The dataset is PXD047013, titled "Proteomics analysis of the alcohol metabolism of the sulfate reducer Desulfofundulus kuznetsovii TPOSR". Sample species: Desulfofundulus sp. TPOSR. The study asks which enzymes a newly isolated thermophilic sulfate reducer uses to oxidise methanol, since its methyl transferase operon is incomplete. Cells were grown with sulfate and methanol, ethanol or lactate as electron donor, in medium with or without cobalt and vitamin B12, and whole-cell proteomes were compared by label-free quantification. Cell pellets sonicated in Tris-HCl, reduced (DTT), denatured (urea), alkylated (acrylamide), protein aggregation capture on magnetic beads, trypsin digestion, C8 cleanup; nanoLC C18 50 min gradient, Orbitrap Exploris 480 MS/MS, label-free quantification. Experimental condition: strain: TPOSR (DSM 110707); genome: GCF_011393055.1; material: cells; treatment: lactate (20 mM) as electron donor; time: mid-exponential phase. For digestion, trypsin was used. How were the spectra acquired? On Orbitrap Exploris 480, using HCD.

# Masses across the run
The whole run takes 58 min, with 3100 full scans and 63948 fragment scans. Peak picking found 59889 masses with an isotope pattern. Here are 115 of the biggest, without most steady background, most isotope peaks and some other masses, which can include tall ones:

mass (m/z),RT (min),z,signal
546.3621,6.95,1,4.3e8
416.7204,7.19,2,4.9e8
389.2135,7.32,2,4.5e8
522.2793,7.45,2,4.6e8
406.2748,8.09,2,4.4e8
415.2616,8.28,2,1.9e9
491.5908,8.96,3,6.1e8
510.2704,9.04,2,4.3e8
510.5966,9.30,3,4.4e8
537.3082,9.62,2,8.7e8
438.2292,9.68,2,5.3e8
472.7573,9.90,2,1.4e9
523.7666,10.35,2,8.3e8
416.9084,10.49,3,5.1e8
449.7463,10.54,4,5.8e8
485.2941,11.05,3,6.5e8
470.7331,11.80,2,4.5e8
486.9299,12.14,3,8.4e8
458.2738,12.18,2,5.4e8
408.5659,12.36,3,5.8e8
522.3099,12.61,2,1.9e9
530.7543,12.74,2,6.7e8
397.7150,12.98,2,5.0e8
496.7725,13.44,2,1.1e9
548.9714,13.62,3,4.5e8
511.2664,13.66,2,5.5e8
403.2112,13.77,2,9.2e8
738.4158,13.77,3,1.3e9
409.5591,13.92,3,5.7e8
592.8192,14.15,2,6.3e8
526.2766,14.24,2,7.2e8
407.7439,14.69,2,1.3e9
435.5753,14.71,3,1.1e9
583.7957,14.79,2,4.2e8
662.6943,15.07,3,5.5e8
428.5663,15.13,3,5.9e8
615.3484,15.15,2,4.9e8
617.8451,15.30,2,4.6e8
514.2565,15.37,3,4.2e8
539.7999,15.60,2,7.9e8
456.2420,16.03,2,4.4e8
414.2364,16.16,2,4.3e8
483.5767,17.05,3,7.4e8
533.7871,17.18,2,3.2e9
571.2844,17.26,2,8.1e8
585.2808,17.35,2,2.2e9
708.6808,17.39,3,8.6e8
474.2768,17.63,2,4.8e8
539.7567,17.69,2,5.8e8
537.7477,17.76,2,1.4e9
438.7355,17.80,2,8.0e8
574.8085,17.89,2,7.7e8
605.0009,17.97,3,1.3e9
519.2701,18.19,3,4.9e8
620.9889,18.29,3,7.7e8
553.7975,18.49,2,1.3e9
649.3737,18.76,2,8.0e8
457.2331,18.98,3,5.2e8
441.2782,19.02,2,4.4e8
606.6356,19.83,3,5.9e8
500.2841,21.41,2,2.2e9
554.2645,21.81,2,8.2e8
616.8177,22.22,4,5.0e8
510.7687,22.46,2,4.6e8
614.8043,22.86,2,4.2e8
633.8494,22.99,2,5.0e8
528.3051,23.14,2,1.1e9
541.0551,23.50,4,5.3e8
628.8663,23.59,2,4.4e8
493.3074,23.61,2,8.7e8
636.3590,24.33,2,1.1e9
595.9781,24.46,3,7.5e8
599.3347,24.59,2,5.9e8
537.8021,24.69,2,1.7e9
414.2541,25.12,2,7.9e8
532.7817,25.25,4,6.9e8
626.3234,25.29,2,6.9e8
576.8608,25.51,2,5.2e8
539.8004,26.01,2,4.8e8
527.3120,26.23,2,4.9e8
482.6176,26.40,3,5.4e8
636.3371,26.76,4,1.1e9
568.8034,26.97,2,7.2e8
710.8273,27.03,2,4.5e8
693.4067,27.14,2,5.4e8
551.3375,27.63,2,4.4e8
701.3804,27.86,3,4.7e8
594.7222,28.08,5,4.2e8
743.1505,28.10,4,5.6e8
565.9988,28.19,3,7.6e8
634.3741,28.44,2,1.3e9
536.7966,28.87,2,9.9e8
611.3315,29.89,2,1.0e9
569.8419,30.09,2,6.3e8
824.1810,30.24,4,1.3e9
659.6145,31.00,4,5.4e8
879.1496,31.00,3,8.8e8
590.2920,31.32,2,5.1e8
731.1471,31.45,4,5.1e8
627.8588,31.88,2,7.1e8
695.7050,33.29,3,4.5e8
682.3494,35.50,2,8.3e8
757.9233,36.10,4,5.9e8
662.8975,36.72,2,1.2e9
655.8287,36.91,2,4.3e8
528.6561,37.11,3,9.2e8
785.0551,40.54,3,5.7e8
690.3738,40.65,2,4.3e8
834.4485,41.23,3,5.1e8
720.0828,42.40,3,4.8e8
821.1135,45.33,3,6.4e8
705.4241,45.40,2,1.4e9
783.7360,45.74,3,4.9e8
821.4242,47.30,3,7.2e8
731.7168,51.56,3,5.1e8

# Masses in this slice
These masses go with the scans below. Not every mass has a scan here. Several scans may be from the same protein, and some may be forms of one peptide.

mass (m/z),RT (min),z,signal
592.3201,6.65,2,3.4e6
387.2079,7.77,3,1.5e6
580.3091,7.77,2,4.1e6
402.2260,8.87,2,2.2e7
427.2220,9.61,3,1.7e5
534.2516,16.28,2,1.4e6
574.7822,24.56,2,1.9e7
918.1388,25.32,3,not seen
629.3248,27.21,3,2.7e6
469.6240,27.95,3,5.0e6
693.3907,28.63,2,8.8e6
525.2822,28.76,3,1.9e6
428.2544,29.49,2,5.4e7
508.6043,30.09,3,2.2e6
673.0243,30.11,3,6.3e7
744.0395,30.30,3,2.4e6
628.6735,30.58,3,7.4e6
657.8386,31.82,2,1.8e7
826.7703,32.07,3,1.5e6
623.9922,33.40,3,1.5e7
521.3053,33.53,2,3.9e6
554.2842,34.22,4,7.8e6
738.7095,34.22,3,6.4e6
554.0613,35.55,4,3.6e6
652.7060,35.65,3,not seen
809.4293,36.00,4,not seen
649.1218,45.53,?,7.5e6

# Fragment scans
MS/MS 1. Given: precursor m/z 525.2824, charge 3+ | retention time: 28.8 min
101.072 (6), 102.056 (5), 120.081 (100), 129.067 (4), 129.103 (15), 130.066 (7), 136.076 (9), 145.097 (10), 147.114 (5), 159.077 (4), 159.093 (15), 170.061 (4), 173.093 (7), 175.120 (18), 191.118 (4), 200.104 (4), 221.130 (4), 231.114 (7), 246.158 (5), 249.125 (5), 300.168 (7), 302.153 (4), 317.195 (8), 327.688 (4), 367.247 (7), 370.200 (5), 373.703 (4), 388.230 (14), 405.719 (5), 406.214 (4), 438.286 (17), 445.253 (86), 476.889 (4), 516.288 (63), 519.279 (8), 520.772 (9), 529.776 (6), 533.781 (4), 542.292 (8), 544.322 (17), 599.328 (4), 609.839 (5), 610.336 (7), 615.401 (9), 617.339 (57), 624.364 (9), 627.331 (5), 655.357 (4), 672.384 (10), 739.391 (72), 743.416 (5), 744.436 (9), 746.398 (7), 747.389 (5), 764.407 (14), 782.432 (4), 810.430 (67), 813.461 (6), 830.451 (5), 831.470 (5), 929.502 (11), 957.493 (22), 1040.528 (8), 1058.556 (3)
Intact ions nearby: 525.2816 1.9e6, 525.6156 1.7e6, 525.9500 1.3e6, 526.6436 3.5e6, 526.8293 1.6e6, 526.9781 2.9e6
Potential peptides:
* RPIAWDAFTAGAAAR | very strong, 99%
Protein: CRISPR-associated protein TM1802 (Cas_TM1802) (SAMN02745219_03415, A0A1M6MEN3, Desulfofundulus thermosubterraneus)
Ion assignments: {"120.081": "F immonium", "445.253": "y5", "739.391": "b6", "810.430": "b7", "516.288": "y6", "617.339": "y7", "957.493": "b8", "175.120": "y1", "438.286": "b4", "159.093": "W immonium", "388.230": "y4", "764.407": "y8", "929.502": "a8", "145.097": "int(TA-28)", "520.772": "b9-18^2", "624.364": "b5", "1040.528": "b9-18", "317.195": "y3", "519.279": "parent-18^3", "173.093": "int(TA)", "231.114": "int(FT-18)", "746.398": "y8-18", "300.168": "y3-17", "367.247": "b3", "529.776": "b9^2", "101.072": "int(AG-28)", "370.200": "b6^2", "246.158": "y2", "405.719": "b7^2", "747.389": "y8-17", "249.125": "int(FT)", "782.432": "a7", "200.104": "int(AGA)", "221.130": "int(FT-28)", "129.067": "int(AG)", "599.328": "y7-18", "373.703": "y8-18^2", "1058.556": "b9"}

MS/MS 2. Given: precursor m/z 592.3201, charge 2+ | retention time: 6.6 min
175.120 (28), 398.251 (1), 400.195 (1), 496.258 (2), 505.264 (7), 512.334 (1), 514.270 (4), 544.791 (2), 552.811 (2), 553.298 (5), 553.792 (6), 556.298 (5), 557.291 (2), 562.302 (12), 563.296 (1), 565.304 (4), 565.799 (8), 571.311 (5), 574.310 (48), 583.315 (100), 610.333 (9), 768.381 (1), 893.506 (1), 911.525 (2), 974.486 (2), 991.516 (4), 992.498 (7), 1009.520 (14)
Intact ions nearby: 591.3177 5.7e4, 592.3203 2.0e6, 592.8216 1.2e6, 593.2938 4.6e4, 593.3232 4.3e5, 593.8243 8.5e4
Potential peptides:
* QIRPDRQDR | weak, 60%
Protein: CRISPR-associated protein TM1802 (Cas_TM1802) (SAMN02745219_03415, A0A1M6MEN3, Desulfofundulus thermosubterraneus), if the peptide is right
Ion assignments: {"583.315": "parent-18^2", "574.310": "y4", "175.120": "y1", "1009.520": "b8", "610.333": "b5", "505.264": "b8^2", "992.498": "b8-17", "556.298": "y4-18", "991.516": "b8-18", "496.258": "b8-18^2", "398.251": "b3", "400.195": "y3-18", "768.381": "y6-18"}

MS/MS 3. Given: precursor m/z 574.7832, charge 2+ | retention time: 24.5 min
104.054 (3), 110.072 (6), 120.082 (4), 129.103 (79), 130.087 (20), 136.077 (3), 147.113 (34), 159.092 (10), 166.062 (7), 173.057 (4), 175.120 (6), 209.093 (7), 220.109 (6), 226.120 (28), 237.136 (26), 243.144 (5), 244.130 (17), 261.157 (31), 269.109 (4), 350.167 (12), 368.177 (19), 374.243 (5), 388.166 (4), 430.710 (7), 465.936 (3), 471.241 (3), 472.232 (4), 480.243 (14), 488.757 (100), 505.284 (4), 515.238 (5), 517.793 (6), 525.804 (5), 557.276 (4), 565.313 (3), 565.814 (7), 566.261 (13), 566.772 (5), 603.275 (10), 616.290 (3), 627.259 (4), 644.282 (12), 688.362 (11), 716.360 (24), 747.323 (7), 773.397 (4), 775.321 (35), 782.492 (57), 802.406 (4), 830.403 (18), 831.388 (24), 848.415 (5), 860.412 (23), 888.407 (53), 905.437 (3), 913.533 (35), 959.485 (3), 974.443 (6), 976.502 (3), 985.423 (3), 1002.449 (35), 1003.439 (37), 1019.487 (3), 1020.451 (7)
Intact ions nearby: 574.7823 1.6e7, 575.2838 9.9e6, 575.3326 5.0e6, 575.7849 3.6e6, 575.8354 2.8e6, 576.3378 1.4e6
Potential peptides:
* GDWREMLNK | very strong, 99%
Protein: CRISPR-associated protein TM1802 (Cas_TM1802) (SAMN02745219_03415, A0A1M6MEN3, Desulfofundulus thermosubterraneus)
Ion assignments: {"488.757": "y7^2", "129.103": "y1-18", "888.407": "b7", "775.321": "b6", "1002.449": "b8", "147.113": "y1", "261.157": "y2", "860.412": "a7", "130.087": "y1-17", "244.130": "y2-17", "480.243": "y7-17^2", "644.282": "b5", "159.092": "W immonium", "603.275": "int(WREM)", "747.323": "a6", "374.243": "y3", "243.144": "y2-18", "515.238": "b4", "472.232": "int(WRE)", "773.397": "y6-17", "388.166": "b6^2", "627.259": "b5-17", "173.057": "b2", "505.284": "y4", "104.054": "M immonium", "959.485": "y7-17", "616.290": "a5", "985.423": "b8-17", "976.502": "y7"}

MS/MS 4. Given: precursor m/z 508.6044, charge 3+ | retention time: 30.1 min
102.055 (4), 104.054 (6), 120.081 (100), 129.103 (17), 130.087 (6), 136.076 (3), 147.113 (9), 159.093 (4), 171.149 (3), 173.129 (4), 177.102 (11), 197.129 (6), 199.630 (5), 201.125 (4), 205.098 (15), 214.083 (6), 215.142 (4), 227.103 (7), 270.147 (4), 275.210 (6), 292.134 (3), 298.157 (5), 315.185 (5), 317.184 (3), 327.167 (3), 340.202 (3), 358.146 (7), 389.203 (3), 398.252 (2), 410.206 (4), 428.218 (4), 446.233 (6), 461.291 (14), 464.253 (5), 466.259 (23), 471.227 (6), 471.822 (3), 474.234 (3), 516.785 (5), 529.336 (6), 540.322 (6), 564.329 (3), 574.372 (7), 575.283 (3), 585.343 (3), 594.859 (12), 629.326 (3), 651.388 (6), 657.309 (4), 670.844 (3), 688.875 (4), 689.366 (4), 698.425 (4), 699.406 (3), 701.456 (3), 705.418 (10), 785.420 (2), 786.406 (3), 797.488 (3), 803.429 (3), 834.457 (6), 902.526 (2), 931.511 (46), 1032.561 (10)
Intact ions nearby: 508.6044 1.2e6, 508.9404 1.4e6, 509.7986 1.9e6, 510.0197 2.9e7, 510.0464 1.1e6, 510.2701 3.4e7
Potential peptides:
* FGSSLTPEMIWKK | very strong, 99%
Protein: CRISPR-associated protein TM1802 (Cas_TM1802) (SAMN02745219_03415, A0A1M6MEN3, Desulfofundulus thermosubterraneus)
Ion assignments: {"120.081": "F immonium", "931.511": "y7", "466.259": "y7^2", "129.103": "y1-18", "205.098": "b2", "461.291": "y3", "177.102": "a2", "1032.561": "y8", "705.418": "y5", "147.113": "y1", "358.146": "int(PEM)", "227.103": "int(PE)", "574.372": "y4", "834.457": "y6", "275.210": "y2", "104.054": "M immonium", "197.129": "int(LT-18)", "130.087": "y1-17", "471.227": "int(PEMI)", "315.185": "int(WK)", "516.785": "y8^2", "173.129": "int(SL-28)", "657.309": "int(PEMIW)", "159.093": "W immonium", "102.055": "E immonium", "201.125": "int(SL)", "215.142": "int(LT)", "688.875": "y12^2", "575.283": "b6-18", "389.203": "int(SSLT)", "292.134": "b3", "564.329": "y9-18^2", "474.234": "b5-18"}

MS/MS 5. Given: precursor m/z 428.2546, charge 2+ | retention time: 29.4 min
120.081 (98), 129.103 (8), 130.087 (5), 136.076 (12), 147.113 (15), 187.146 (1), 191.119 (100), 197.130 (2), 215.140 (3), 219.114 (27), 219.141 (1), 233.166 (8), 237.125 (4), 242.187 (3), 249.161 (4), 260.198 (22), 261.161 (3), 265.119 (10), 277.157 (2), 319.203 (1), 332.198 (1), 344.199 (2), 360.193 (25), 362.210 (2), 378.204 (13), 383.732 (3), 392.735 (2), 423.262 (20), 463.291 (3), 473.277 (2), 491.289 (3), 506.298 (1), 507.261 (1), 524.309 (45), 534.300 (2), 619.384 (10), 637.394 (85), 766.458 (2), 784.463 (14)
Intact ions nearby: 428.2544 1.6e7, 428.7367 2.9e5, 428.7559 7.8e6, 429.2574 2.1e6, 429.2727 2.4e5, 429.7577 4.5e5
Potential peptides:
* AFLTYLK | very strong, 99%
Protein: Flavorubredoxin (SAMN02745219_01640, A0A1M6G5M6, Desulfofundulus thermosubterraneus)
Ion assignments: {"191.119": "a2", "120.081": "F immonium", "637.394": "y5", "524.309": "y4", "219.114": "b2", "360.193": "int(LTY-18)", "260.198": "y2", "423.262": "y3", "147.113": "y1", "784.463": "y6", "378.204": "int(LTY)", "136.076": "Y immonium", "619.384": "y5-18", "265.119": "int(TY)", "233.166": "int(FL-28)", "129.103": "y1-18", "130.087": "y1-17", "237.125": "int(TY-28)", "249.161": "int(YL-28)", "215.140": "int(LT)", "242.187": "y2-18", "261.161": "int(FL)", "491.289": "int(LTYL)", "383.732": "y6-18^2", "277.157": "int(YL)", "362.210": "int(FLT)", "392.735": "y6^2", "766.458": "y6-18", "197.130": "int(LT-18)", "344.199": "int(FLT-18)", "332.198": "b3", "187.146": "int(LT-28)", "506.298": "y4-18", "319.203": "y5^2"}

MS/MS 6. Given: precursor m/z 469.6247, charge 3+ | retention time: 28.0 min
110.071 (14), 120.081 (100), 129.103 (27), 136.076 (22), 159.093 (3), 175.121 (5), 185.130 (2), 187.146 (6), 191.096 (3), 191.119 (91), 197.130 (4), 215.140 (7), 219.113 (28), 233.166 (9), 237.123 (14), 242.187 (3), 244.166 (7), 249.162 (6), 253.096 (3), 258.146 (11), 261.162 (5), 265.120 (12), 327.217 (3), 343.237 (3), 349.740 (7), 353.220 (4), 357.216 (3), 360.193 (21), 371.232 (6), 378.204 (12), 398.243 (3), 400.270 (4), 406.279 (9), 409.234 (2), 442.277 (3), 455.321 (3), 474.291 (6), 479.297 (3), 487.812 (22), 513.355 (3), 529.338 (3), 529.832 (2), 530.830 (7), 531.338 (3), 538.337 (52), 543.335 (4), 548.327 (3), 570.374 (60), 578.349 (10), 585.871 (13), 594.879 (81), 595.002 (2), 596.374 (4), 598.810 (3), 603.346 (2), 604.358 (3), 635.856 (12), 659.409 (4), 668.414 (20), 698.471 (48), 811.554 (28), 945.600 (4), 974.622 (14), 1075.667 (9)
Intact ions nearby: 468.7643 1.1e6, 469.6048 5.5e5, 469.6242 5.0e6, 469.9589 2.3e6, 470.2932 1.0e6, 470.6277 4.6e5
Relative to scan 5, the neutral mass is about 551.36 Da heavier. Recurring here: that scan's b2. Moved by the same mass, divided by the ion's charge: that scan's y1 to 698.471 (y6 here), y2 to 811.554 (y7 here), y3 to 974.622 (y8 here), y4 to 1075.667 (y9 here), y5^2 to 594.879 (y10^2 here).
Potential peptides:
* AFLTYLKGLRPK | very strong, 99%
Protein: Flavorubredoxin (SAMN02745219_01640, A0A1M6G5M6, Desulfofundulus thermosubterraneus)
Ion assignments: {"120.081": "F immonium", "191.119": "a2", "594.879": "y10^2", "570.374": "y5", "538.337": "y9^2", "698.471": "y6", "811.554": "y7", "219.113": "b2", "129.103": "y1-18", "487.812": "y8^2", "136.076": "Y immonium", "360.193": "int(LTY-18)", "668.414": "y11^2", "974.622": "y8", "237.123": "int(TY-28)", "585.871": "y10-18^2", "378.204": "int(LTY)", "265.120": "int(TY)", "1075.667": "y9", "233.166": "int(FL-28)", "406.279": "y7^2", "349.740": "y6^2", "244.166": "y2", "215.140": "int(LT)", "187.146": "int(LT-28)", "261.162": "int(FL)", "659.409": "y11-18^2", "197.130": "int(LT-18)", "400.270": "y3", "327.217": "int(GLR)", "242.187": "int(LK)", "529.338": "y9-18^2", "479.297": "y8-17^2", "513.355": "y4"}

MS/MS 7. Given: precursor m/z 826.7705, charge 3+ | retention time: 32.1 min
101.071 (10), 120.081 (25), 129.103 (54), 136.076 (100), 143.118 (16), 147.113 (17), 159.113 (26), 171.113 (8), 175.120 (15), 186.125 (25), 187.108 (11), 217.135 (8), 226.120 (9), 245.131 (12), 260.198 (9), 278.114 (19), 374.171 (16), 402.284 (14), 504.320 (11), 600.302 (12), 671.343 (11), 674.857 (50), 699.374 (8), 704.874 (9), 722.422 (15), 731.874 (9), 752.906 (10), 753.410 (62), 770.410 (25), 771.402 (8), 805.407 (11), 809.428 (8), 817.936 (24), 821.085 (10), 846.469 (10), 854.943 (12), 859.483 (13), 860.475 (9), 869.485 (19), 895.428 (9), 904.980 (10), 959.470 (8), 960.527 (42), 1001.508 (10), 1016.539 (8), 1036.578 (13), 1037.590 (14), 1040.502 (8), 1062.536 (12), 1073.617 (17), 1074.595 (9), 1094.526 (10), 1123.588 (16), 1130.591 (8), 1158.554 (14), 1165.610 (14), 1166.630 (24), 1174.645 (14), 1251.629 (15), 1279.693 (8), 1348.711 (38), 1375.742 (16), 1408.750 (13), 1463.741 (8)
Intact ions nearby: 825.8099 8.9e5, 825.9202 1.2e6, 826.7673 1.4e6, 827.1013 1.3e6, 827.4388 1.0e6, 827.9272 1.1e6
Potential peptides:
* AVGKEDAVVFNPGAYTHYSIALR | very strong, 99%
Protein: 3-dehydroquinate dehydratase (aroQ, A0A1M6GI46, Desulfofundulus thermosubterraneus)
Ion assignments: {"136.076": "Y immonium", "674.857": "y12^2", "960.527": "y8", "1348.711": "y12", "770.410": "b8", "186.125": "int(GK)", "120.081": "F immonium", "869.485": "b9", "143.118": "a2", "1123.588": "y9", "1251.629": "y11", "722.422": "y6", "175.120": "y1", "859.483": "y7", "854.943": "y15^2", "600.302": "b6", "671.343": "b7", "805.407": "y14^2", "821.085": "parent-17^3", "731.874": "y13^2", "226.120": "int(PGA)", "171.113": "b2", "1016.539": "b10", "1130.591": "b11"}

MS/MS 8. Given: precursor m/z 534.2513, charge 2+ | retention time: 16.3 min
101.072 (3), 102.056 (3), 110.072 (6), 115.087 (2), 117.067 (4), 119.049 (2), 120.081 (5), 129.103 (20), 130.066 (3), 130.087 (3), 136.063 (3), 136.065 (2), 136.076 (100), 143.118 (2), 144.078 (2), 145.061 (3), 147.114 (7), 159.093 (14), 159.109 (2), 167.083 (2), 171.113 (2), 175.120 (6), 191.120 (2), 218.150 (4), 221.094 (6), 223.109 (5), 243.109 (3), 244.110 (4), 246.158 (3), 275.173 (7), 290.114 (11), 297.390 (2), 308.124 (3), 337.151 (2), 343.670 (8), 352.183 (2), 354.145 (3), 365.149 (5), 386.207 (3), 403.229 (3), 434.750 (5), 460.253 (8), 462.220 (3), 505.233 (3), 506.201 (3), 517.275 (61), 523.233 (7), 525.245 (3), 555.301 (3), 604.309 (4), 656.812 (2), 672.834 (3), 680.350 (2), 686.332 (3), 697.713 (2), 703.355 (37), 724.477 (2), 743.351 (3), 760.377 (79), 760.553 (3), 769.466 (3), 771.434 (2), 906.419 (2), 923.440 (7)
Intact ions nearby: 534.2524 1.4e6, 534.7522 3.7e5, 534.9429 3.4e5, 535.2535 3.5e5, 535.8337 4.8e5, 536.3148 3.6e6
Potential peptides:
* GSYGWGGQGAK | very strong, 99%
Protein: Flavorubredoxin (SAMN02745219_01640, A0A1M6G5M6, Desulfofundulus thermosubterraneus)
Ion assignments: {"136.076": "Y immonium", "760.377": "y8", "517.275": "y6", "703.355": "y7", "129.103": "y1-18", "159.093": "W immonium", "290.114": "b3-18", "343.670": "y7-17^2", "460.253": "y5", "923.440": "y9", "147.114": "y1", "275.173": "y3", "221.094": "int(YG)", "365.149": "b4", "117.067": "a2", "218.150": "y2", "244.110": "int(GW)", "743.351": "y8-17", "130.087": "y1-17", "686.332": "y7-17", "101.072": "Q immonium", "403.229": "y4", "145.061": "b2", "525.245": "parent-18^2", "308.124": "b3", "243.109": "int(GGQ)", "462.220": "y9^2", "386.207": "y4-17", "906.419": "y9-17", "337.151": "a4", "352.183": "y7^2"}

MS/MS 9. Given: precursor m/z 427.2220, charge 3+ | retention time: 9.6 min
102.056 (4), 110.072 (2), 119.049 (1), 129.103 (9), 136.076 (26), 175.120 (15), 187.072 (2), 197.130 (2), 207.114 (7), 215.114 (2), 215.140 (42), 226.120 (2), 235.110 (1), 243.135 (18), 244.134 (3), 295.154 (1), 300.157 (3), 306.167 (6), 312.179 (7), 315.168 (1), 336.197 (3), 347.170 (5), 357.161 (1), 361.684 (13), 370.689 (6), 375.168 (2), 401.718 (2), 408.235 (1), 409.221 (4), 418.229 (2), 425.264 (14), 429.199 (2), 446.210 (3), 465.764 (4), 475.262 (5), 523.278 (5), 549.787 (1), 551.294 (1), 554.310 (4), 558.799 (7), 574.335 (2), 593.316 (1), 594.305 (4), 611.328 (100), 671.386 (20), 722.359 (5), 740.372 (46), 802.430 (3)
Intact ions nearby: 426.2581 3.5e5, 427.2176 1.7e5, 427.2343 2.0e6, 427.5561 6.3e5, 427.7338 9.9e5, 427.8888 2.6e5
Potential peptides:
* YADKMPVKGDR | very strong, 99%
Protein: CRISPR-associated protein TM1802 (Cas_TM1802) (SAMN02745219_03415, A0A1M6MEN3, Desulfofundulus thermosubterraneus)
Ion assignments: {"136.076": "Y immonium", "671.386": "y6", "175.120": "y1", "558.799": "y10^2", "207.114": "a2", "475.262": "y4", "347.170": "y3", "523.278": "y9^2", "465.764": "y8^2", "446.210": "int(ADKM)", "802.430": "y7", "336.197": "y6^2", "574.335": "y5", "401.718": "y7^2", "315.168": "int(ADK)", "235.110": "b2", "549.787": "y10-18^2"}

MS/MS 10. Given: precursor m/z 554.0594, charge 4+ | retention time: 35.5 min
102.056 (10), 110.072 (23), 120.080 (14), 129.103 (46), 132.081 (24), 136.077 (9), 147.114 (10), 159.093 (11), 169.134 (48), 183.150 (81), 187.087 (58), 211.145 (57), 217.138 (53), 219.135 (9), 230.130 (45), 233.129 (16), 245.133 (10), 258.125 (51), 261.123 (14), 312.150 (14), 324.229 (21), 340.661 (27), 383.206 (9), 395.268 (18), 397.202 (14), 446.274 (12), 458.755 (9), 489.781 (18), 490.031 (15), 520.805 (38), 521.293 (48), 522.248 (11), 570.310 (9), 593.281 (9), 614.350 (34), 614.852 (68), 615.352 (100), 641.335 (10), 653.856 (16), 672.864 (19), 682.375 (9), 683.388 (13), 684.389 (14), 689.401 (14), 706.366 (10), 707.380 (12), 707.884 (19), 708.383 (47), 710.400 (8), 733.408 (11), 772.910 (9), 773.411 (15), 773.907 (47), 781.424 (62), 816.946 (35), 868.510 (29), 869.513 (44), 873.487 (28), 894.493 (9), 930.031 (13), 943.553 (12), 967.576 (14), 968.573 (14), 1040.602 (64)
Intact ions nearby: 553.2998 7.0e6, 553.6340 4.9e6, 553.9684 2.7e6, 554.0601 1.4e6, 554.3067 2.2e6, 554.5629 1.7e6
Potential peptides:
* AWPLLAPTWHPPISEELKK | very strong, 99%
Protein: CRISPR-associated protein TM1802 (Cas_TM1802) (SAMN02745219_03415, A0A1M6MEN3, Desulfofundulus thermosubterraneus)
Ion assignments: {"1040.602": "y9", "781.424": "y13^2", "258.125": "b2", "129.103": "y1-18", "230.130": "a2", "520.805": "y9^2", "816.946": "y14^2", "873.487": "y15^2", "110.072": "H immonium", "324.229": "int(PLL)", "489.781": "y17^4", "395.268": "int(PLLA)", "490.031": "y17^4 M+1", "773.411": "y13-17^2 M+1", "930.031": "y16^2", "943.553": "y8", "522.248": "int(PTWH)", "159.093": "W immonium", "733.408": "y6", "102.056": "E immonium", "147.114": "y1", "772.910": "y13-17^2", "682.375": "y11^2"}
Probably mixed in: IMADPYVGKLTFFR (3+), giving b2 245.133, y4 570.310, y5 683.388, y7 868.510, y8 967.576

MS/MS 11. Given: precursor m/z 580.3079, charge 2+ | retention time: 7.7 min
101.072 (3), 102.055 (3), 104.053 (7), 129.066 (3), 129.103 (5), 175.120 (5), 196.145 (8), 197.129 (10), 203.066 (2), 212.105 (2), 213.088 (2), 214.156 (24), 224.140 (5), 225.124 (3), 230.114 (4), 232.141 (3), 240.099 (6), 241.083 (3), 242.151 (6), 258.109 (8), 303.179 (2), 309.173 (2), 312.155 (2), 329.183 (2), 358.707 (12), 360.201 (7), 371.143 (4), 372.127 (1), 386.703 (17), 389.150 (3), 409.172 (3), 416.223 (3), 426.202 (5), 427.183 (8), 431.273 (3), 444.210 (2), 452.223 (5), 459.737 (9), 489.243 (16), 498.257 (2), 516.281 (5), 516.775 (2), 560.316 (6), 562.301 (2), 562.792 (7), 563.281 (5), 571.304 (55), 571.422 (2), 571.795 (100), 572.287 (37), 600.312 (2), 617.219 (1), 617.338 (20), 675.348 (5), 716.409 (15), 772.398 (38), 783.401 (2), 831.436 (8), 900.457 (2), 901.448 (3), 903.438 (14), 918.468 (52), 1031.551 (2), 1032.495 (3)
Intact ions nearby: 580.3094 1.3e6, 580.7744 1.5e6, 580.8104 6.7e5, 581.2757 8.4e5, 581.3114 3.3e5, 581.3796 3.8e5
Potential peptides:
* QISDVKEQGR | very strong, 99%
Protein: CRISPR-associated protein TM1802 (Cas_TM1802) (SAMN02745219_03415, A0A1M6MEN3, Desulfofundulus thermosubterraneus)
Ion assignments: {"571.795": "parent-17^2", "571.304": "parent-18^2", "918.468": "y8", "214.156": "a2", "617.338": "y5", "489.243": "y4", "716.409": "y6", "358.707": "y6^2", "459.737": "y8^2", "831.436": "y7", "258.109": "int(EQ)", "427.183": "b4-17", "360.201": "y3", "242.151": "b2", "240.099": "int(EQ-18)", "426.202": "b4-18", "516.281": "y9^2", "175.120": "y1", "224.140": "b2-18", "230.114": "int(EQ-28)", "232.141": "y2", "102.055": "E immonium", "901.448": "y8-17", "416.223": "y7^2", "101.072": "a1", "225.124": "b2-17", "444.210": "b4", "1031.551": "y9", "309.173": "y5^2", "312.155": "b3-17", "600.312": "y5-17", "329.183": "b3", "203.066": "int(SD)", "900.457": "y8-18"}

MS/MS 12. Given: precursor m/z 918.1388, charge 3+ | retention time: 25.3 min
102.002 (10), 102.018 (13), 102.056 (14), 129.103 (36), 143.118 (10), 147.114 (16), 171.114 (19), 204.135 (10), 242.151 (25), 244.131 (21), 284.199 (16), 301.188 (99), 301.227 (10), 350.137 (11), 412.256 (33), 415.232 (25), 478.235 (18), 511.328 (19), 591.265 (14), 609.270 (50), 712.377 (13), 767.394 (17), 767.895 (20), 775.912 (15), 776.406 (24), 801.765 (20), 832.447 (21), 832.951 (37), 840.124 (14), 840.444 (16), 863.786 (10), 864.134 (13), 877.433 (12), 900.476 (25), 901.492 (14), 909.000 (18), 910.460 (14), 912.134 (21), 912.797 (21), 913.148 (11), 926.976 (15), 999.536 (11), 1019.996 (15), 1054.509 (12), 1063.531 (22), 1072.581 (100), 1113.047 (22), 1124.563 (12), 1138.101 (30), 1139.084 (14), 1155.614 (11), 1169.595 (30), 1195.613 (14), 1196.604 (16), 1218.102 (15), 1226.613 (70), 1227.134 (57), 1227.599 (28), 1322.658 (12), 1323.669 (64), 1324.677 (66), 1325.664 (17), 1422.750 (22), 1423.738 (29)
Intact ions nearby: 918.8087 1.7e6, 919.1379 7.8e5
Potential peptides:
* YADKMPVKGDRDYTLVGESVLNPGK | very strong, 99%
Protein: CRISPR-associated protein TM1802 (Cas_TM1802) (SAMN02745219_03415, A0A1M6MEN3, Desulfofundulus thermosubterraneus)
Ion assignments: {"1072.581": "y20^2", "301.188": "y3", "1226.613": "b22^2", "609.270": "b5", "129.103": "y1-18", "1169.595": "b21^2", "1138.101": "y21^2", "900.476": "y9", "415.232": "y4", "1063.531": "b19^2", "1113.047": "b20^2", "244.131": "int(DK)", "912.134": "parent-18^3", "801.765": "y22^3", "478.235": "b4", "147.114": "y1", "1019.996": "b18^2", "1218.102": "b22-17^2", "926.976": "b16^2", "102.056": "E immonium", "910.460": "y17^2", "591.265": "b5-18", "1054.509": "b19-18^2", "877.433": "b15^2", "350.137": "b3", "999.536": "y10", "204.135": "y2", "863.786": "y24^3"}

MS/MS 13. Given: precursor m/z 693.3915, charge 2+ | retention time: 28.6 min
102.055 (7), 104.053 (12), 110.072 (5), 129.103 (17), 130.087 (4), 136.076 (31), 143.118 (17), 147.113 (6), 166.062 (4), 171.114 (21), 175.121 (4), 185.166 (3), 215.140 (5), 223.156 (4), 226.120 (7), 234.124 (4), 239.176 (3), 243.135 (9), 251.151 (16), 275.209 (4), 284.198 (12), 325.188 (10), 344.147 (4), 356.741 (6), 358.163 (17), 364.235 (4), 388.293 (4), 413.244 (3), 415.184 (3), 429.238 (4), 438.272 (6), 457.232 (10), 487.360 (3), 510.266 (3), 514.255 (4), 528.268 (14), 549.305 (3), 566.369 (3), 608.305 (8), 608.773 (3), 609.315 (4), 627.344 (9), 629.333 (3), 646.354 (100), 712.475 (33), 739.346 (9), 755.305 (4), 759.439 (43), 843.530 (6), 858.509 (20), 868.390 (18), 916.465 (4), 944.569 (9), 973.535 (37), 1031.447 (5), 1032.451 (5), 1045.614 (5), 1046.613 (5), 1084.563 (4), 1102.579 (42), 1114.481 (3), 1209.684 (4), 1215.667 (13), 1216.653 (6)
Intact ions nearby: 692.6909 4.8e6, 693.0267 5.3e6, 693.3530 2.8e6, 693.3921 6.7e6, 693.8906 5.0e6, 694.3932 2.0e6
Potential peptides:
* AVIEDVLPSTVSR | very strong, 99%
Protein: CRISPR-associated protein TM1802 (Cas_TM1802) (SAMN02745219_03415, A0A1M6MEN3, Desulfofundulus thermosubterraneus)
Ion assignments: {"646.354": "y6", "759.439": "y7", "1102.579": "y10", "973.535": "y9", "171.114": "b2", "858.509": "y8", "143.118": "a2", "358.163": "int(IED)", "528.268": "b5", "1215.667": "y11", "284.198": "b3", "457.232": "int(VIED)", "243.135": "int(IE)", "627.344": "b6", "102.055": "E immonium", "215.140": "int(IE-28)", "1084.563": "y10-18", "175.121": "y1", "344.147": "int(EDV)", "549.305": "y5", "413.244": "b4", "629.333": "y6-17"}
Probably mixed in: LHLDEMEYTTMPQVLKK (3+), giving y1 147.113, b2 251.151, y2 275.209, b3 364.235, y3 388.293, y4 487.360, b5 608.305, y6 712.475, b6 739.346, b7 868.390, y8 944.569, y9 1045.614

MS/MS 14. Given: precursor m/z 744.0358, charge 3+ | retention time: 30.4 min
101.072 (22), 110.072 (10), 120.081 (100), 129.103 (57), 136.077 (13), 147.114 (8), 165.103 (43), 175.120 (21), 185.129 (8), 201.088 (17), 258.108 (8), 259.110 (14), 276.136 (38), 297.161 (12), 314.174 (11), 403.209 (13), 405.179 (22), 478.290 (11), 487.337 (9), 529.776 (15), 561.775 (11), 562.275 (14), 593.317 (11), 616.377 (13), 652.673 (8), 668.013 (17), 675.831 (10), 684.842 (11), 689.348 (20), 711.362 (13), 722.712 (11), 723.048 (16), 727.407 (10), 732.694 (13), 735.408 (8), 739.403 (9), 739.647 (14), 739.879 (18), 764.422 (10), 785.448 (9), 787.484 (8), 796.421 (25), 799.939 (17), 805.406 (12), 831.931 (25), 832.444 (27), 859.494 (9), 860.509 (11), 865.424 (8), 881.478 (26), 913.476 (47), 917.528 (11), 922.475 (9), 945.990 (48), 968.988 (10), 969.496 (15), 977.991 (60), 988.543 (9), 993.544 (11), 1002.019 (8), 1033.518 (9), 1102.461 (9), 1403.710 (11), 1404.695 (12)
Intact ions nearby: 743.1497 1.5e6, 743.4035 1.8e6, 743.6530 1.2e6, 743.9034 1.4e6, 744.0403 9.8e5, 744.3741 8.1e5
Potential peptides:
* FQEYALKLDM[Oxidation]GLPDDFRR | strong, 90%
Protein: CRISPR-associated protein TM1802 (Cas_TM1802) (SAMN02745219_03415, A0A1M6MEN3, Desulfofundulus thermosubterraneus)
Ion assignments: {"120.081": "F immonium", "977.991": "y16^2", "945.990": "y16-64^2", "913.476": "y15^2", "276.136": "b2", "881.478": "y15-64^2", "831.931": "y14^2", "796.421": "y13^2", "101.072": "Q immonium", "405.179": "b3", "175.120": "y1", "739.879": "y12^2", "799.939": "y14-64^2", "723.048": "parent-64^3 M+1", "529.776": "y9-64^2", "969.496": "y16-18^2 M+1", "259.110": "b2-17", "562.275": "y9^2 M+1", "136.077": "Y immonium", "297.161": "y4^2", "805.406": "y6", "993.544": "b8", "593.317": "y4", "722.712": "parent-64^3", "478.290": "y3", "561.775": "y9^2", "968.988": "y16-18^2", "764.422": "y13-64^2", "675.831": "y11^2", "1033.518": "y17-17^2", "185.129": "int(AL)", "258.108": "int(QE)"}

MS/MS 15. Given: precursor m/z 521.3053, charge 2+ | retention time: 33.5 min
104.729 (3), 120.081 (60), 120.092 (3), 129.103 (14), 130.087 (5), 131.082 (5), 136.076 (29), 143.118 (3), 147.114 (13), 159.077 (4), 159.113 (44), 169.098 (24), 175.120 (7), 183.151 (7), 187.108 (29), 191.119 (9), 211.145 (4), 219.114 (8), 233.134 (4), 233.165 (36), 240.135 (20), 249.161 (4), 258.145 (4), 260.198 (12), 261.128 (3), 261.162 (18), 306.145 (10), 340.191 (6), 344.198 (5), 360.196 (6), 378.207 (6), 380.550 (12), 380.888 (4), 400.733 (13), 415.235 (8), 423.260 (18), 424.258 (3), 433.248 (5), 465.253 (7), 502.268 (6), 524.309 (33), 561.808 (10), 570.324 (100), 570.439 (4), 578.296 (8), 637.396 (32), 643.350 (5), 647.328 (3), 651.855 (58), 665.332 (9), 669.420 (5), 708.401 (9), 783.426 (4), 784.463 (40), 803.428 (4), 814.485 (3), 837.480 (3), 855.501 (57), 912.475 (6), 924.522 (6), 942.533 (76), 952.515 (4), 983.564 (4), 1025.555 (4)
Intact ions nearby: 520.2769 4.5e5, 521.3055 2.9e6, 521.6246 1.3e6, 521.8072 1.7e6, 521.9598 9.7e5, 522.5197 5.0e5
Against scan 5, this peptide measures about 186.10 Da heavier. The peaks in common include scan 5's y1, y2, y3, y4, y5 and y6.
Potential peptides:
* VSAFLTYLK | very strong, 99%
Protein: Flavorubredoxin (SAMN02745219_01640, A0A1M6G5M6, Desulfofundulus thermosubterraneus)
Ion assignments: {"942.533": "y8", "120.081": "F immonium", "855.501": "y7", "159.113": "a2", "784.463": "y6", "233.165": "int(FL-28)", "524.309": "y4", "637.396": "y5", "187.108": "b2", "136.076": "Y immonium", "169.098": "b2-18", "240.135": "b3-18", "423.260": "y3", "261.162": "int(FL)", "129.103": "y1-18", "147.114": "y1", "260.198": "y2", "306.145": "int(SAF)", "191.119": "int(AF-28)", "219.114": "int(AF)", "924.522": "y8-18", "433.248": "int(AFLT)", "130.087": "y1-17", "131.082": "int(SA-28)", "159.077": "int(SA)", "258.145": "b3"}

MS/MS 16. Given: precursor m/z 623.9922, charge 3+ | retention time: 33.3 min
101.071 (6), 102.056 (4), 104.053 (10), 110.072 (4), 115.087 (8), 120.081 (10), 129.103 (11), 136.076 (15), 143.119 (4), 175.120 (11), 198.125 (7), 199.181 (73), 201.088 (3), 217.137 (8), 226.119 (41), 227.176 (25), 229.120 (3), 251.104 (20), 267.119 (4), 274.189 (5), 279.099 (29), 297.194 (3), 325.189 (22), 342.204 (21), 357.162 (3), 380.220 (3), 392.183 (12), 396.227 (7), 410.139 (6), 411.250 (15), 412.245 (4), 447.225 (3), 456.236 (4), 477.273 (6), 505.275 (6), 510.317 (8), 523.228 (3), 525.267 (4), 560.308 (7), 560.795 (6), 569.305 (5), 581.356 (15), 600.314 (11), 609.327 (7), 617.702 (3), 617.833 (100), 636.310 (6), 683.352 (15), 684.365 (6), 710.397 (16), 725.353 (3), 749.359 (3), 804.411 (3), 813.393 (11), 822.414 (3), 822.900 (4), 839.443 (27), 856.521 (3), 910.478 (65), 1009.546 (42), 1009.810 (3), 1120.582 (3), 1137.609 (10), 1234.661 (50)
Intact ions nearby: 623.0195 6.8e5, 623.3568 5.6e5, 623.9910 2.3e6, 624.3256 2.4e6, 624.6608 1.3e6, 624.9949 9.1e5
Potential peptides:
* LLDYMPQVAEEAVHVR | very strong, 99%
Protein: CRISPR-associated protein TM1802 (Cas_TM1802) (SAMN02745219_03415, A0A1M6MEN3, Desulfofundulus thermosubterraneus)
Ion assignments: {"617.833": "y11^2", "199.181": "a2", "910.478": "y8", "1234.661": "y11", "1009.546": "y9", "226.119": "int(PQ)", "279.099": "int(DY)", "839.443": "y7", "227.176": "b2", "325.189": "int(PQV)", "342.204": "b3", "251.104": "int(DY-28)", "710.397": "y6", "683.352": "y12^2", "411.250": "y3", "581.356": "y5", "136.076": "Y immonium", "392.183": "int(LDY)", "813.393": "y14-18^2", "175.120": "y1", "104.053": "M immonium", "1137.609": "y10", "510.317": "y4", "396.227": "int(PQVA)", "609.327": "y11-17^2", "198.125": "int(PQ-28)", "410.139": "int(DYM)", "560.795": "y10-17^2", "101.071": "Q immonium", "636.310": "b5", "569.305": "y10^2", "274.189": "y2", "110.072": "H immonium", "102.056": "E immonium", "525.267": "int(PQVAE)", "523.228": "int(LDYM)", "1120.582": "y10-17", "822.414": "y7-17", "229.120": "int(LD)", "357.162": "int(MPQ)", "447.225": "y8-17^2", "201.088": "int(AE)"}

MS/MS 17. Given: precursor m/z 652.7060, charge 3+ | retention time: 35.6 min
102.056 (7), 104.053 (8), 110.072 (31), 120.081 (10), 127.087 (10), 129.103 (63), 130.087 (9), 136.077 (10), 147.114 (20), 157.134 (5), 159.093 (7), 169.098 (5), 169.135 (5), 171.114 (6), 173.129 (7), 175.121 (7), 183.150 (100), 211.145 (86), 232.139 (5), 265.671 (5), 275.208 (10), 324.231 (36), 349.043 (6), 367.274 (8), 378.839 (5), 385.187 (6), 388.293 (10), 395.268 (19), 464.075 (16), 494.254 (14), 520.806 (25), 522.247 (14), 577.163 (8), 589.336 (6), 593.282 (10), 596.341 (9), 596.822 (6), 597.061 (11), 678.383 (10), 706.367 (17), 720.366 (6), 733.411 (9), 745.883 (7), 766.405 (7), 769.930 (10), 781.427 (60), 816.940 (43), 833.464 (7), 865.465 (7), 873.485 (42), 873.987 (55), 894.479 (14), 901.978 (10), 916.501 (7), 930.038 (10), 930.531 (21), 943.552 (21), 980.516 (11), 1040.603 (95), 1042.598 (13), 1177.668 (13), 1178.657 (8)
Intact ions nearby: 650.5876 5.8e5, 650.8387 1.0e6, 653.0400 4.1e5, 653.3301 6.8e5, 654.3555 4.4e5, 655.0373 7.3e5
Relative to scan 10, the neutral mass is about 257.11 Da lighter. Shared peaks include scan 10's y6, y8, y9, y9^2, y13^2, y14^2, y15^2 and y16^2.
Potential peptides:
* PLLAPTWHPPISEELKK | very strong, 99%
Protein: CRISPR-associated protein TM1802 (Cas_TM1802) (SAMN02745219_03415, A0A1M6MEN3, Desulfofundulus thermosubterraneus)
Ion assignments: {"183.150": "a2", "1040.603": "y9", "211.145": "b2", "129.103": "y1-18", "781.427": "y13^2", "873.987": "y15^2 M+1", "816.940": "y14^2", "873.485": "y15^2", "324.231": "b3", "110.072": "H immonium", "520.806": "y9^2", "943.552": "y8", "930.531": "y16^2 M+1", "147.114": "y1", "395.268": "b4", "522.247": "int(PTWH)", "1177.668": "y10", "930.038": "y16^2", "388.293": "y3", "275.208": "y2", "733.411": "y6", "130.087": "y1-17", "367.274": "a4", "102.056": "E immonium", "916.501": "b8", "159.093": "W immonium", "589.336": "y10^2", "385.187": "int(PTW)", "169.098": "int(AP)"}

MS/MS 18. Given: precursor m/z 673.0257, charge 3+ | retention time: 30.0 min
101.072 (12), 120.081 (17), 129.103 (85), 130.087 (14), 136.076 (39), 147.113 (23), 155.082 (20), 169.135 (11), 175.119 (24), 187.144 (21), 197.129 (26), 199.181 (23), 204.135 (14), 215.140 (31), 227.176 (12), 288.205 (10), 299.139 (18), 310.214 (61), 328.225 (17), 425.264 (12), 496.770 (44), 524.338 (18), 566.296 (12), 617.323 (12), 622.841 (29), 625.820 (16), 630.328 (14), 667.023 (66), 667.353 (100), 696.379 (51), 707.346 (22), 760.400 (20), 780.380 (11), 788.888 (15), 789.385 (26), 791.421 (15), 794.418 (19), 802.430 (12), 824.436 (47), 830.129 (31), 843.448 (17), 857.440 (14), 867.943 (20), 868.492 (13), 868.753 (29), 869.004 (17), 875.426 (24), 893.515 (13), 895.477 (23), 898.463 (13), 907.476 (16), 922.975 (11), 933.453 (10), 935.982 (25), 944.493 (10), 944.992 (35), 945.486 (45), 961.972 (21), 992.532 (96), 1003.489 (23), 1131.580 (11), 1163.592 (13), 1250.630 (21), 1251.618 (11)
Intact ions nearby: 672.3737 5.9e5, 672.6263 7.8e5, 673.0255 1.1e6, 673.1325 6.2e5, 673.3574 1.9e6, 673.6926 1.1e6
Potential peptides:
* LTLIYYSGNPAQGDVHLR | very strong, 99%
Protein: CRISPR-associated protein TM1802 (Cas_TM1802) (SAMN02745219_03415, A0A1M6MEN3, Desulfofundulus thermosubterraneus)
Ion assignments: {"667.353": "parent-17^3", "992.532": "y9", "667.023": "parent-18^3", "310.214": "b3-18", "696.379": "y6", "824.436": "y7", "496.770": "y9^2", "136.076": "Y immonium", "215.140": "b2", "197.129": "b2-18", "789.385": "y14^2 M+1", "175.119": "y1", "199.181": "int(LI-28)", "895.477": "y8", "707.346": "y13^2", "187.144": "a2", "1250.630": "y12", "524.338": "y4", "328.225": "b3", "625.820": "y12^2", "788.888": "y14^2", "1163.592": "y11", "101.072": "Q immonium", "227.176": "int(LI)", "425.264": "y3", "780.380": "y14-17^2", "288.205": "y2"}

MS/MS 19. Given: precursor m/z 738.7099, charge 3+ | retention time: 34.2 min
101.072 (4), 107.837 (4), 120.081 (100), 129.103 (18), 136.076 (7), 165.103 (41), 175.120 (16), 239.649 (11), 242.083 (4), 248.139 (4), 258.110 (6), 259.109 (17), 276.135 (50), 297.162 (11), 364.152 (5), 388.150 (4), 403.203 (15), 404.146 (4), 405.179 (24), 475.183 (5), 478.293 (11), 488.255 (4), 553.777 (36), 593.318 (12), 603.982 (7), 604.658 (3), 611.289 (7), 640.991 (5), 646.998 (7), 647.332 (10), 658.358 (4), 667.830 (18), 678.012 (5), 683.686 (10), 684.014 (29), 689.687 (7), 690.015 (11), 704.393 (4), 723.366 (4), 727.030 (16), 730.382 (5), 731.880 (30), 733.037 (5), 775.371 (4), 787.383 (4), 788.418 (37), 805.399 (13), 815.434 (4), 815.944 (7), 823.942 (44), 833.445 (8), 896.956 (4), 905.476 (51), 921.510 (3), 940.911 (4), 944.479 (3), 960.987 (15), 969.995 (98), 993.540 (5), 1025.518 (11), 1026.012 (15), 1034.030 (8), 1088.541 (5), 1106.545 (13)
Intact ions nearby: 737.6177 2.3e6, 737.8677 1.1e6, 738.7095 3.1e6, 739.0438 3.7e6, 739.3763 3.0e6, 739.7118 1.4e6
Against scan 14, this peptide measures about 15.98 Da lighter. Shared peaks include that scan's b2, b3, b8, y1, y3, y4, y4^2 and y6. Moved by the same mass, divided by the ion's charge: that scan's y9^2 to 553.777, y11^2 to 667.830, y12^2 to 731.880, y13^2 to 788.418, y14^2 to 823.942.
Potential peptides:
* FQEYALKLDMGLPDDFRR | very strong, 99%
Protein: CRISPR-associated protein TM1802 (Cas_TM1802) (SAMN02745219_03415, A0A1M6MEN3, Desulfofundulus thermosubterraneus)
Ion assignments: {"120.081": "F immonium", "969.995": "y16^2", "905.476": "y15^2", "276.135": "b2", "823.942": "y14^2", "788.418": "y13^2", "553.777": "y9^2", "731.880": "y12^2", "405.179": "b3", "667.830": "y11^2", "259.109": "b2-17", "175.120": "y1", "1026.012": "y17-17^2 M+1", "403.203": "y6^2", "960.987": "y16-18^2", "805.399": "y6", "1106.545": "y9", "593.318": "y4", "690.015": "y17^3 M+1", "478.293": "y3", "239.649": "y3^2", "297.162": "y4^2", "1025.518": "y17-17^2", "647.332": "y16^3 M+1", "1034.030": "y17^2", "136.076": "Y immonium", "646.998": "y16^3", "603.982": "y15^3", "611.289": "y10^2", "689.687": "y17^3", "258.110": "int(QE)", "475.183": "int(PDDF)", "1088.541": "y9-18", "364.152": "int(EYA)", "733.037": "parent-17^3", "993.540": "b8", "896.956": "y15-17^2", "787.383": "y6-18", "815.434": "y14-17^2", "488.255": "y8^2", "248.139": "a2", "388.150": "b3-17", "101.072": "Q immonium", "723.366": "y12-17^2"}

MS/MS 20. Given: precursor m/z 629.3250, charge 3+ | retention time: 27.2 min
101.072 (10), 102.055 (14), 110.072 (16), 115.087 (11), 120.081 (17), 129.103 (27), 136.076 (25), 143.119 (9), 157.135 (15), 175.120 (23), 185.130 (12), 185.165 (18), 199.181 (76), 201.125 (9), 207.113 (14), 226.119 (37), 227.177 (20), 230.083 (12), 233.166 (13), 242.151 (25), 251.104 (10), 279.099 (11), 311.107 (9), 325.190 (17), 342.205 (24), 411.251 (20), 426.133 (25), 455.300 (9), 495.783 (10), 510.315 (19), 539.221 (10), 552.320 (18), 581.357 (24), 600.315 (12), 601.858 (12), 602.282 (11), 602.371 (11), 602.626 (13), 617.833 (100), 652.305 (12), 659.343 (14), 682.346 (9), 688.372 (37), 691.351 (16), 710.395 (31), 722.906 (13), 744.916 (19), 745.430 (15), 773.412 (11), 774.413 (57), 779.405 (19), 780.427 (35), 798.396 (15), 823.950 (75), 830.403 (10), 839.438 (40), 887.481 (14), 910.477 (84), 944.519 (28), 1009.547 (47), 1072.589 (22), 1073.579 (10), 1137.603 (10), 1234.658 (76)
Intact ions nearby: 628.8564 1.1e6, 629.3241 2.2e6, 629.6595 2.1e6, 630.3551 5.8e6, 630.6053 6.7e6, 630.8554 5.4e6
Compared with scan 16, this peptide measures about 16.00 Da heavier. The peaks in common include that scan's y5, y6, y7, y8, y9, y10, y11 and y11^2. Moved by the same mass, divided by the ion's charge: scan 16's b5 to 652.305, y12^2 to 691.351.
Potential peptides:
* LLDYM[Oxidation]PQVAEEAVHVR | very strong, 99%
Protein: CRISPR-associated protein TM1802 (Cas_TM1802) (SAMN02745219_03415, A0A1M6MEN3, Desulfofundulus thermosubterraneus)
Ion assignments: {"617.833": "y11^2", "910.477": "y8", "199.181": "a2", "1234.658": "y11", "1009.547": "y9", "839.438": "y7", "226.119": "int(PQ)", "710.395": "y6", "136.076": "Y immonium", "426.133": "int(DYM[Oxidation])", "581.357": "y5", "342.205": "b3", "175.120": "y1", "411.251": "y3", "227.177": "b2", "510.315": "y4", "325.190": "int(PQV)", "691.351": "y12^2", "110.072": "H immonium", "798.396": "y14-64^2", "102.055": "E immonium", "652.305": "b5", "279.099": "int(DY)", "251.104": "int(DY-28)", "1137.603": "y10", "830.403": "y14^2", "539.221": "int(LDYM[Oxidation])", "101.072": "Q immonium", "682.346": "y12-18^2", "311.107": "int(YM[Oxidation])"}

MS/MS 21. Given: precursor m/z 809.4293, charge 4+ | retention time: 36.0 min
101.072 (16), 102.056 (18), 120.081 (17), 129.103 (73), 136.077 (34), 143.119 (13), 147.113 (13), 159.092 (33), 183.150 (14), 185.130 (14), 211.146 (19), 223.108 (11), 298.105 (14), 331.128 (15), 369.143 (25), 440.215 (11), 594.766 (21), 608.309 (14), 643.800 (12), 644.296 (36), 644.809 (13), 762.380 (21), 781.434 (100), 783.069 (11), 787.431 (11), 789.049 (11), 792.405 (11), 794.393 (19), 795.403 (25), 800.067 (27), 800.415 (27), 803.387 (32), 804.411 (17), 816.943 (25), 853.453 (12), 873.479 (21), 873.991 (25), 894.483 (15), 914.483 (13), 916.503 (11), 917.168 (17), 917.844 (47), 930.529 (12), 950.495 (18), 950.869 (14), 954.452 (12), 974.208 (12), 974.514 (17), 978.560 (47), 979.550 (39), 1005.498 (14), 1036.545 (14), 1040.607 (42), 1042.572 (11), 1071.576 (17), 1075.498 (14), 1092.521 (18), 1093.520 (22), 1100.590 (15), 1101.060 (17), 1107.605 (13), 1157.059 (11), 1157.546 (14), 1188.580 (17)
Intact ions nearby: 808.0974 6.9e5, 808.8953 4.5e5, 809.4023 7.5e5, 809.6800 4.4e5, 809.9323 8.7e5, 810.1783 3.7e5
Relative to scan 10, this peptide measures about 1021.48 Da heavier. Recurring here: that scan's y1, y9, y13^2, y14^2 and y15^2.
Potential peptides:
* EGEAVSAYSKAWPLLAPTWHPPISEELKK | strong, 90%
Protein: CRISPR-associated protein TM1802 (Cas_TM1802) (SAMN02745219_03415, A0A1M6MEN3, Desulfofundulus thermosubterraneus)
Ion assignments: {"781.434": "y13^2", "129.103": "y1-18", "978.560": "y17^2", "1040.607": "y9", "644.296": "b7", "136.077": "Y immonium", "159.092": "W immonium", "816.943": "y14^2", "369.143": "b4-18", "1093.520": "b11", "873.479": "y15^2", "102.056": "a1", "917.168": "y24^3", "1071.576": "y18^2", "1075.498": "b11-18", "298.105": "b3-18", "147.113": "y1"}

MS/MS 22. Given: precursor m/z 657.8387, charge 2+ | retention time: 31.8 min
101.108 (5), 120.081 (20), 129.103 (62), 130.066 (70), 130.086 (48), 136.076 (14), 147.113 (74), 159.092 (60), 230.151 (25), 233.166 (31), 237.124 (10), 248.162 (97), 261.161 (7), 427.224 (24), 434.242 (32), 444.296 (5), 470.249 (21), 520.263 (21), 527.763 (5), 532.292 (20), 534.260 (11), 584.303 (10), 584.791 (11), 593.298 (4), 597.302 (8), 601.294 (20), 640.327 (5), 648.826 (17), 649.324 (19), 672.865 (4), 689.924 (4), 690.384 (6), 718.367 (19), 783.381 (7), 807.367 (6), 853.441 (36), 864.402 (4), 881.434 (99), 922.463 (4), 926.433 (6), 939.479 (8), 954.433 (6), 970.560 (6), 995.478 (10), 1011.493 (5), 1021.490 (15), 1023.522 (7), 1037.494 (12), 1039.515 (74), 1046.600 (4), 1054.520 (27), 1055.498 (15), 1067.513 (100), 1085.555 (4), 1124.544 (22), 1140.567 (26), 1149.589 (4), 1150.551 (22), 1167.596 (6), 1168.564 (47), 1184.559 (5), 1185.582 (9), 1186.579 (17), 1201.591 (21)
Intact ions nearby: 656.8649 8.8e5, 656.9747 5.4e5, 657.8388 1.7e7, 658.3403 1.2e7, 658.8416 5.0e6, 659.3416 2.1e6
Potential peptides:
* LFDRWYWTK | very strong, 99%
Protein: CRISPR-associated protein TM1802 (Cas_TM1802) (SAMN02745219_03415, A0A1M6MEN3, Desulfofundulus thermosubterraneus)
Ion assignments: {"1067.513": "b7", "881.434": "b6", "248.162": "y2", "1039.515": "a7", "147.113": "y1", "129.103": "y1-18", "159.092": "W immonium", "130.086": "y1-17", "1168.564": "b8", "853.441": "a6", "434.242": "y3", "233.166": "a2", "1054.520": "y7", "1140.567": "a8", "230.151": "y2-18", "1150.551": "b8-18", "470.249": "y6^2", "1201.591": "y8", "532.292": "b4", "601.294": "y8^2", "120.081": "F immonium", "649.324": "parent-17^2", "718.367": "b5", "648.826": "parent-18^2", "136.076": "Y immonium", "1037.494": "y7-17", "584.791": "b8^2", "534.260": "b7^2", "939.479": "y6", "597.302": "y4", "261.161": "b2", "783.381": "y5", "1184.559": "y8-17", "101.108": "K immonium", "527.763": "y7^2", "922.463": "y6-17", "864.402": "b6-17"}

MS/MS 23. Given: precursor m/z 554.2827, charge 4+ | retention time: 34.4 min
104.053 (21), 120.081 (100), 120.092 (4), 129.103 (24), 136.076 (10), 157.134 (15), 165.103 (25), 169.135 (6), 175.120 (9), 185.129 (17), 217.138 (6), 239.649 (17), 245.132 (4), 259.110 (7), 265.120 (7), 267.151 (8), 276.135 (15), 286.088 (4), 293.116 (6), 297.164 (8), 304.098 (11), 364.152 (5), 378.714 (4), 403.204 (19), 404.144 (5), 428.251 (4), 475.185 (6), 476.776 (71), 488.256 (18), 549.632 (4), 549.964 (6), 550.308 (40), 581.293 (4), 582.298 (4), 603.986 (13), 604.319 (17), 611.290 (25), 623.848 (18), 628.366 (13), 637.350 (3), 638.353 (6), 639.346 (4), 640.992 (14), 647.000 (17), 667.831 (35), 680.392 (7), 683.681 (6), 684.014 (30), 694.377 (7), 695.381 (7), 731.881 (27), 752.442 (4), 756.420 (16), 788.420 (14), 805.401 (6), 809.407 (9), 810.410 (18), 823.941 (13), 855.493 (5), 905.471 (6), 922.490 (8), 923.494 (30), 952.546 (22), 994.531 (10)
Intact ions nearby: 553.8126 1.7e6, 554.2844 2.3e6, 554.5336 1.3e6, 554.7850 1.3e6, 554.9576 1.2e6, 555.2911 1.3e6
Same neutral mass as scan 19, in a different charge state and at about the same time. The peaks in common include that scan's y10^2, y11^2, y12^2, y13^2, y14^2, y15^2, y15^3 and y16^3.
Potential peptides:
* FQEYALKLDMGLPDDFRR | very strong, 99%
Protein: CRISPR-associated protein TM1802 (Cas_TM1802) (SAMN02745219_03415, A0A1M6MEN3, Desulfofundulus thermosubterraneus)
Ion assignments: {"120.081": "F immonium", "667.831": "y11^2", "731.881": "y12^2", "611.290": "y10^2", "104.053": "M immonium", "403.204": "y6^2", "488.256": "y8^2", "239.649": "y3^2", "647.000": "y16^3", "185.129": "int(AL)", "604.319": "y15^3 M+1", "157.134": "int(AL-28)", "276.135": "b2", "788.420": "y13^2", "823.941": "y14^2", "603.986": "y15^3", "136.076": "Y immonium", "175.120": "y1", "297.164": "y4^2", "259.110": "b2-17", "265.120": "int(EY-28)", "805.401": "y6", "293.116": "int(EY)", "549.964": "y14^3 M+1", "905.471": "y15^2", "475.185": "int(PDDF)", "364.152": "int(EYA)", "549.632": "y14^3"}
Probably mixed in: GDMLFFPVGAPKPMR (3+), giving b3 304.098, y5 628.366, y7 756.420, y8 855.493, y9 952.546

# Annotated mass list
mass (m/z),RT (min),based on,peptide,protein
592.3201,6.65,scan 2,QIRPDRQDR (uncertain),"CRISPR-associated protein TM1802 (Cas_TM1802) (A0A1M6MEN3), if the peptide is right"
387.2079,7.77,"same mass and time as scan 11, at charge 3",QISDVKEQGR,CRISPR-associated protein TM1802 (Cas_TM1802) (A0A1M6MEN3)
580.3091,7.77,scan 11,QISDVKEQGR,CRISPR-associated protein TM1802 (Cas_TM1802) (A0A1M6MEN3)
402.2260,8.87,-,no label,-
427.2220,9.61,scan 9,YADKMPVKGDR,CRISPR-associated protein TM1802 (Cas_TM1802) (A0A1M6MEN3)
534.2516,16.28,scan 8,GSYGWGGQGAK,Flavorubredoxin (A0A1M6G5M6)
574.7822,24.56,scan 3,GDWREMLNK,CRISPR-associated protein TM1802 (Cas_TM1802) (A0A1M6MEN3)
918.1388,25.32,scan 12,YADKMPVKGDRDYTLVGESVLNPGK,CRISPR-associated protein TM1802 (Cas_TM1802) (A0A1M6MEN3)
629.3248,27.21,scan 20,LLDYM[Oxidation]PQVAEEAVHVR,CRISPR-associated protein TM1802 (Cas_TM1802) (A0A1M6MEN3)
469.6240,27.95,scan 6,AFLTYLKGLRPK,Flavorubredoxin (A0A1M6G5M6)
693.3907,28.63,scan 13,AVIEDVLPSTVSR,CRISPR-associated protein TM1802 (Cas_TM1802) (A0A1M6MEN3)
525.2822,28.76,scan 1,RPIAWDAFTAGAAAR,CRISPR-associated protein TM1802 (Cas_TM1802) (A0A1M6MEN3)
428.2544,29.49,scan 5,AFLTYLK,Flavorubredoxin (A0A1M6G5M6)
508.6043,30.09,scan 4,FGSSLTPEMIWKK,CRISPR-associated protein TM1802 (Cas_TM1802) (A0A1M6MEN3)
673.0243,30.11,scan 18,LTLIYYSGNPAQGDVHLR,CRISPR-associated protein TM1802 (Cas_TM1802) (A0A1M6MEN3)
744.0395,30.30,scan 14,FQEYALKLDM[Oxidation]GLPDDFRR,CRISPR-associated protein TM1802 (Cas_TM1802) (A0A1M6MEN3)
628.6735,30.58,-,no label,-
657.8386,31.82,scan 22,LFDRWYWTK,CRISPR-associated protein TM1802 (Cas_TM1802) (A0A1M6MEN3)
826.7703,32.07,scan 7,AVGKEDAVVFNPGAYTHYSIALR,aroQ
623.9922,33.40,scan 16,LLDYMPQVAEEAVHVR,CRISPR-associated protein TM1802 (Cas_TM1802) (A0A1M6MEN3)
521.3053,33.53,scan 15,VSAFLTYLK,Flavorubredoxin (A0A1M6G5M6)
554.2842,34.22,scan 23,FQEYALKLDMGLPDDFRR,CRISPR-associated protein TM1802 (Cas_TM1802) (A0A1M6MEN3)
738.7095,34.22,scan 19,FQEYALKLDMGLPDDFRR,CRISPR-associated protein TM1802 (Cas_TM1802) (A0A1M6MEN3)
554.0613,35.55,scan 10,AWPLLAPTWHPPISEELKK,CRISPR-associated protein TM1802 (Cas_TM1802) (A0A1M6MEN3)
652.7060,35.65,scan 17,PLLAPTWHPPISEELKK,CRISPR-associated protein TM1802 (Cas_TM1802) (A0A1M6MEN3)
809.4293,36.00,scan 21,EGEAVSAYSKAWPLLAPTWHPPISEELKK,CRISPR-associated protein TM1802 (Cas_TM1802) (A0A1M6MEN3)
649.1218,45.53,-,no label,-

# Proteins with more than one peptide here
- Scans 1, 3, 4, 9, 10, 11, 12, 13, 14, 16, 17, 18, 19, 20, 21, 22 and 23: 14 peptides of CRISPR-associated protein TM1802 (Cas_TM1802) (SAMN02745219_03415, A0A1M6MEN3, Desulfofundulus thermosubterraneus). These scans cover residues 26-35, 192-216, 252-280, 409-455, 498-512, 558-566, 593-601, 619-631 and 636-653 of its 694 residues. Scan 2 may belong here too.
- Scans 5, 6, 8 and 15: 4 peptides of Flavorubredoxin (SAMN02745219_01640, A0A1M6G5M6, Desulfofundulus thermosubterraneus). These scans cover residues 316-329 and 337-347 of its 390 residues.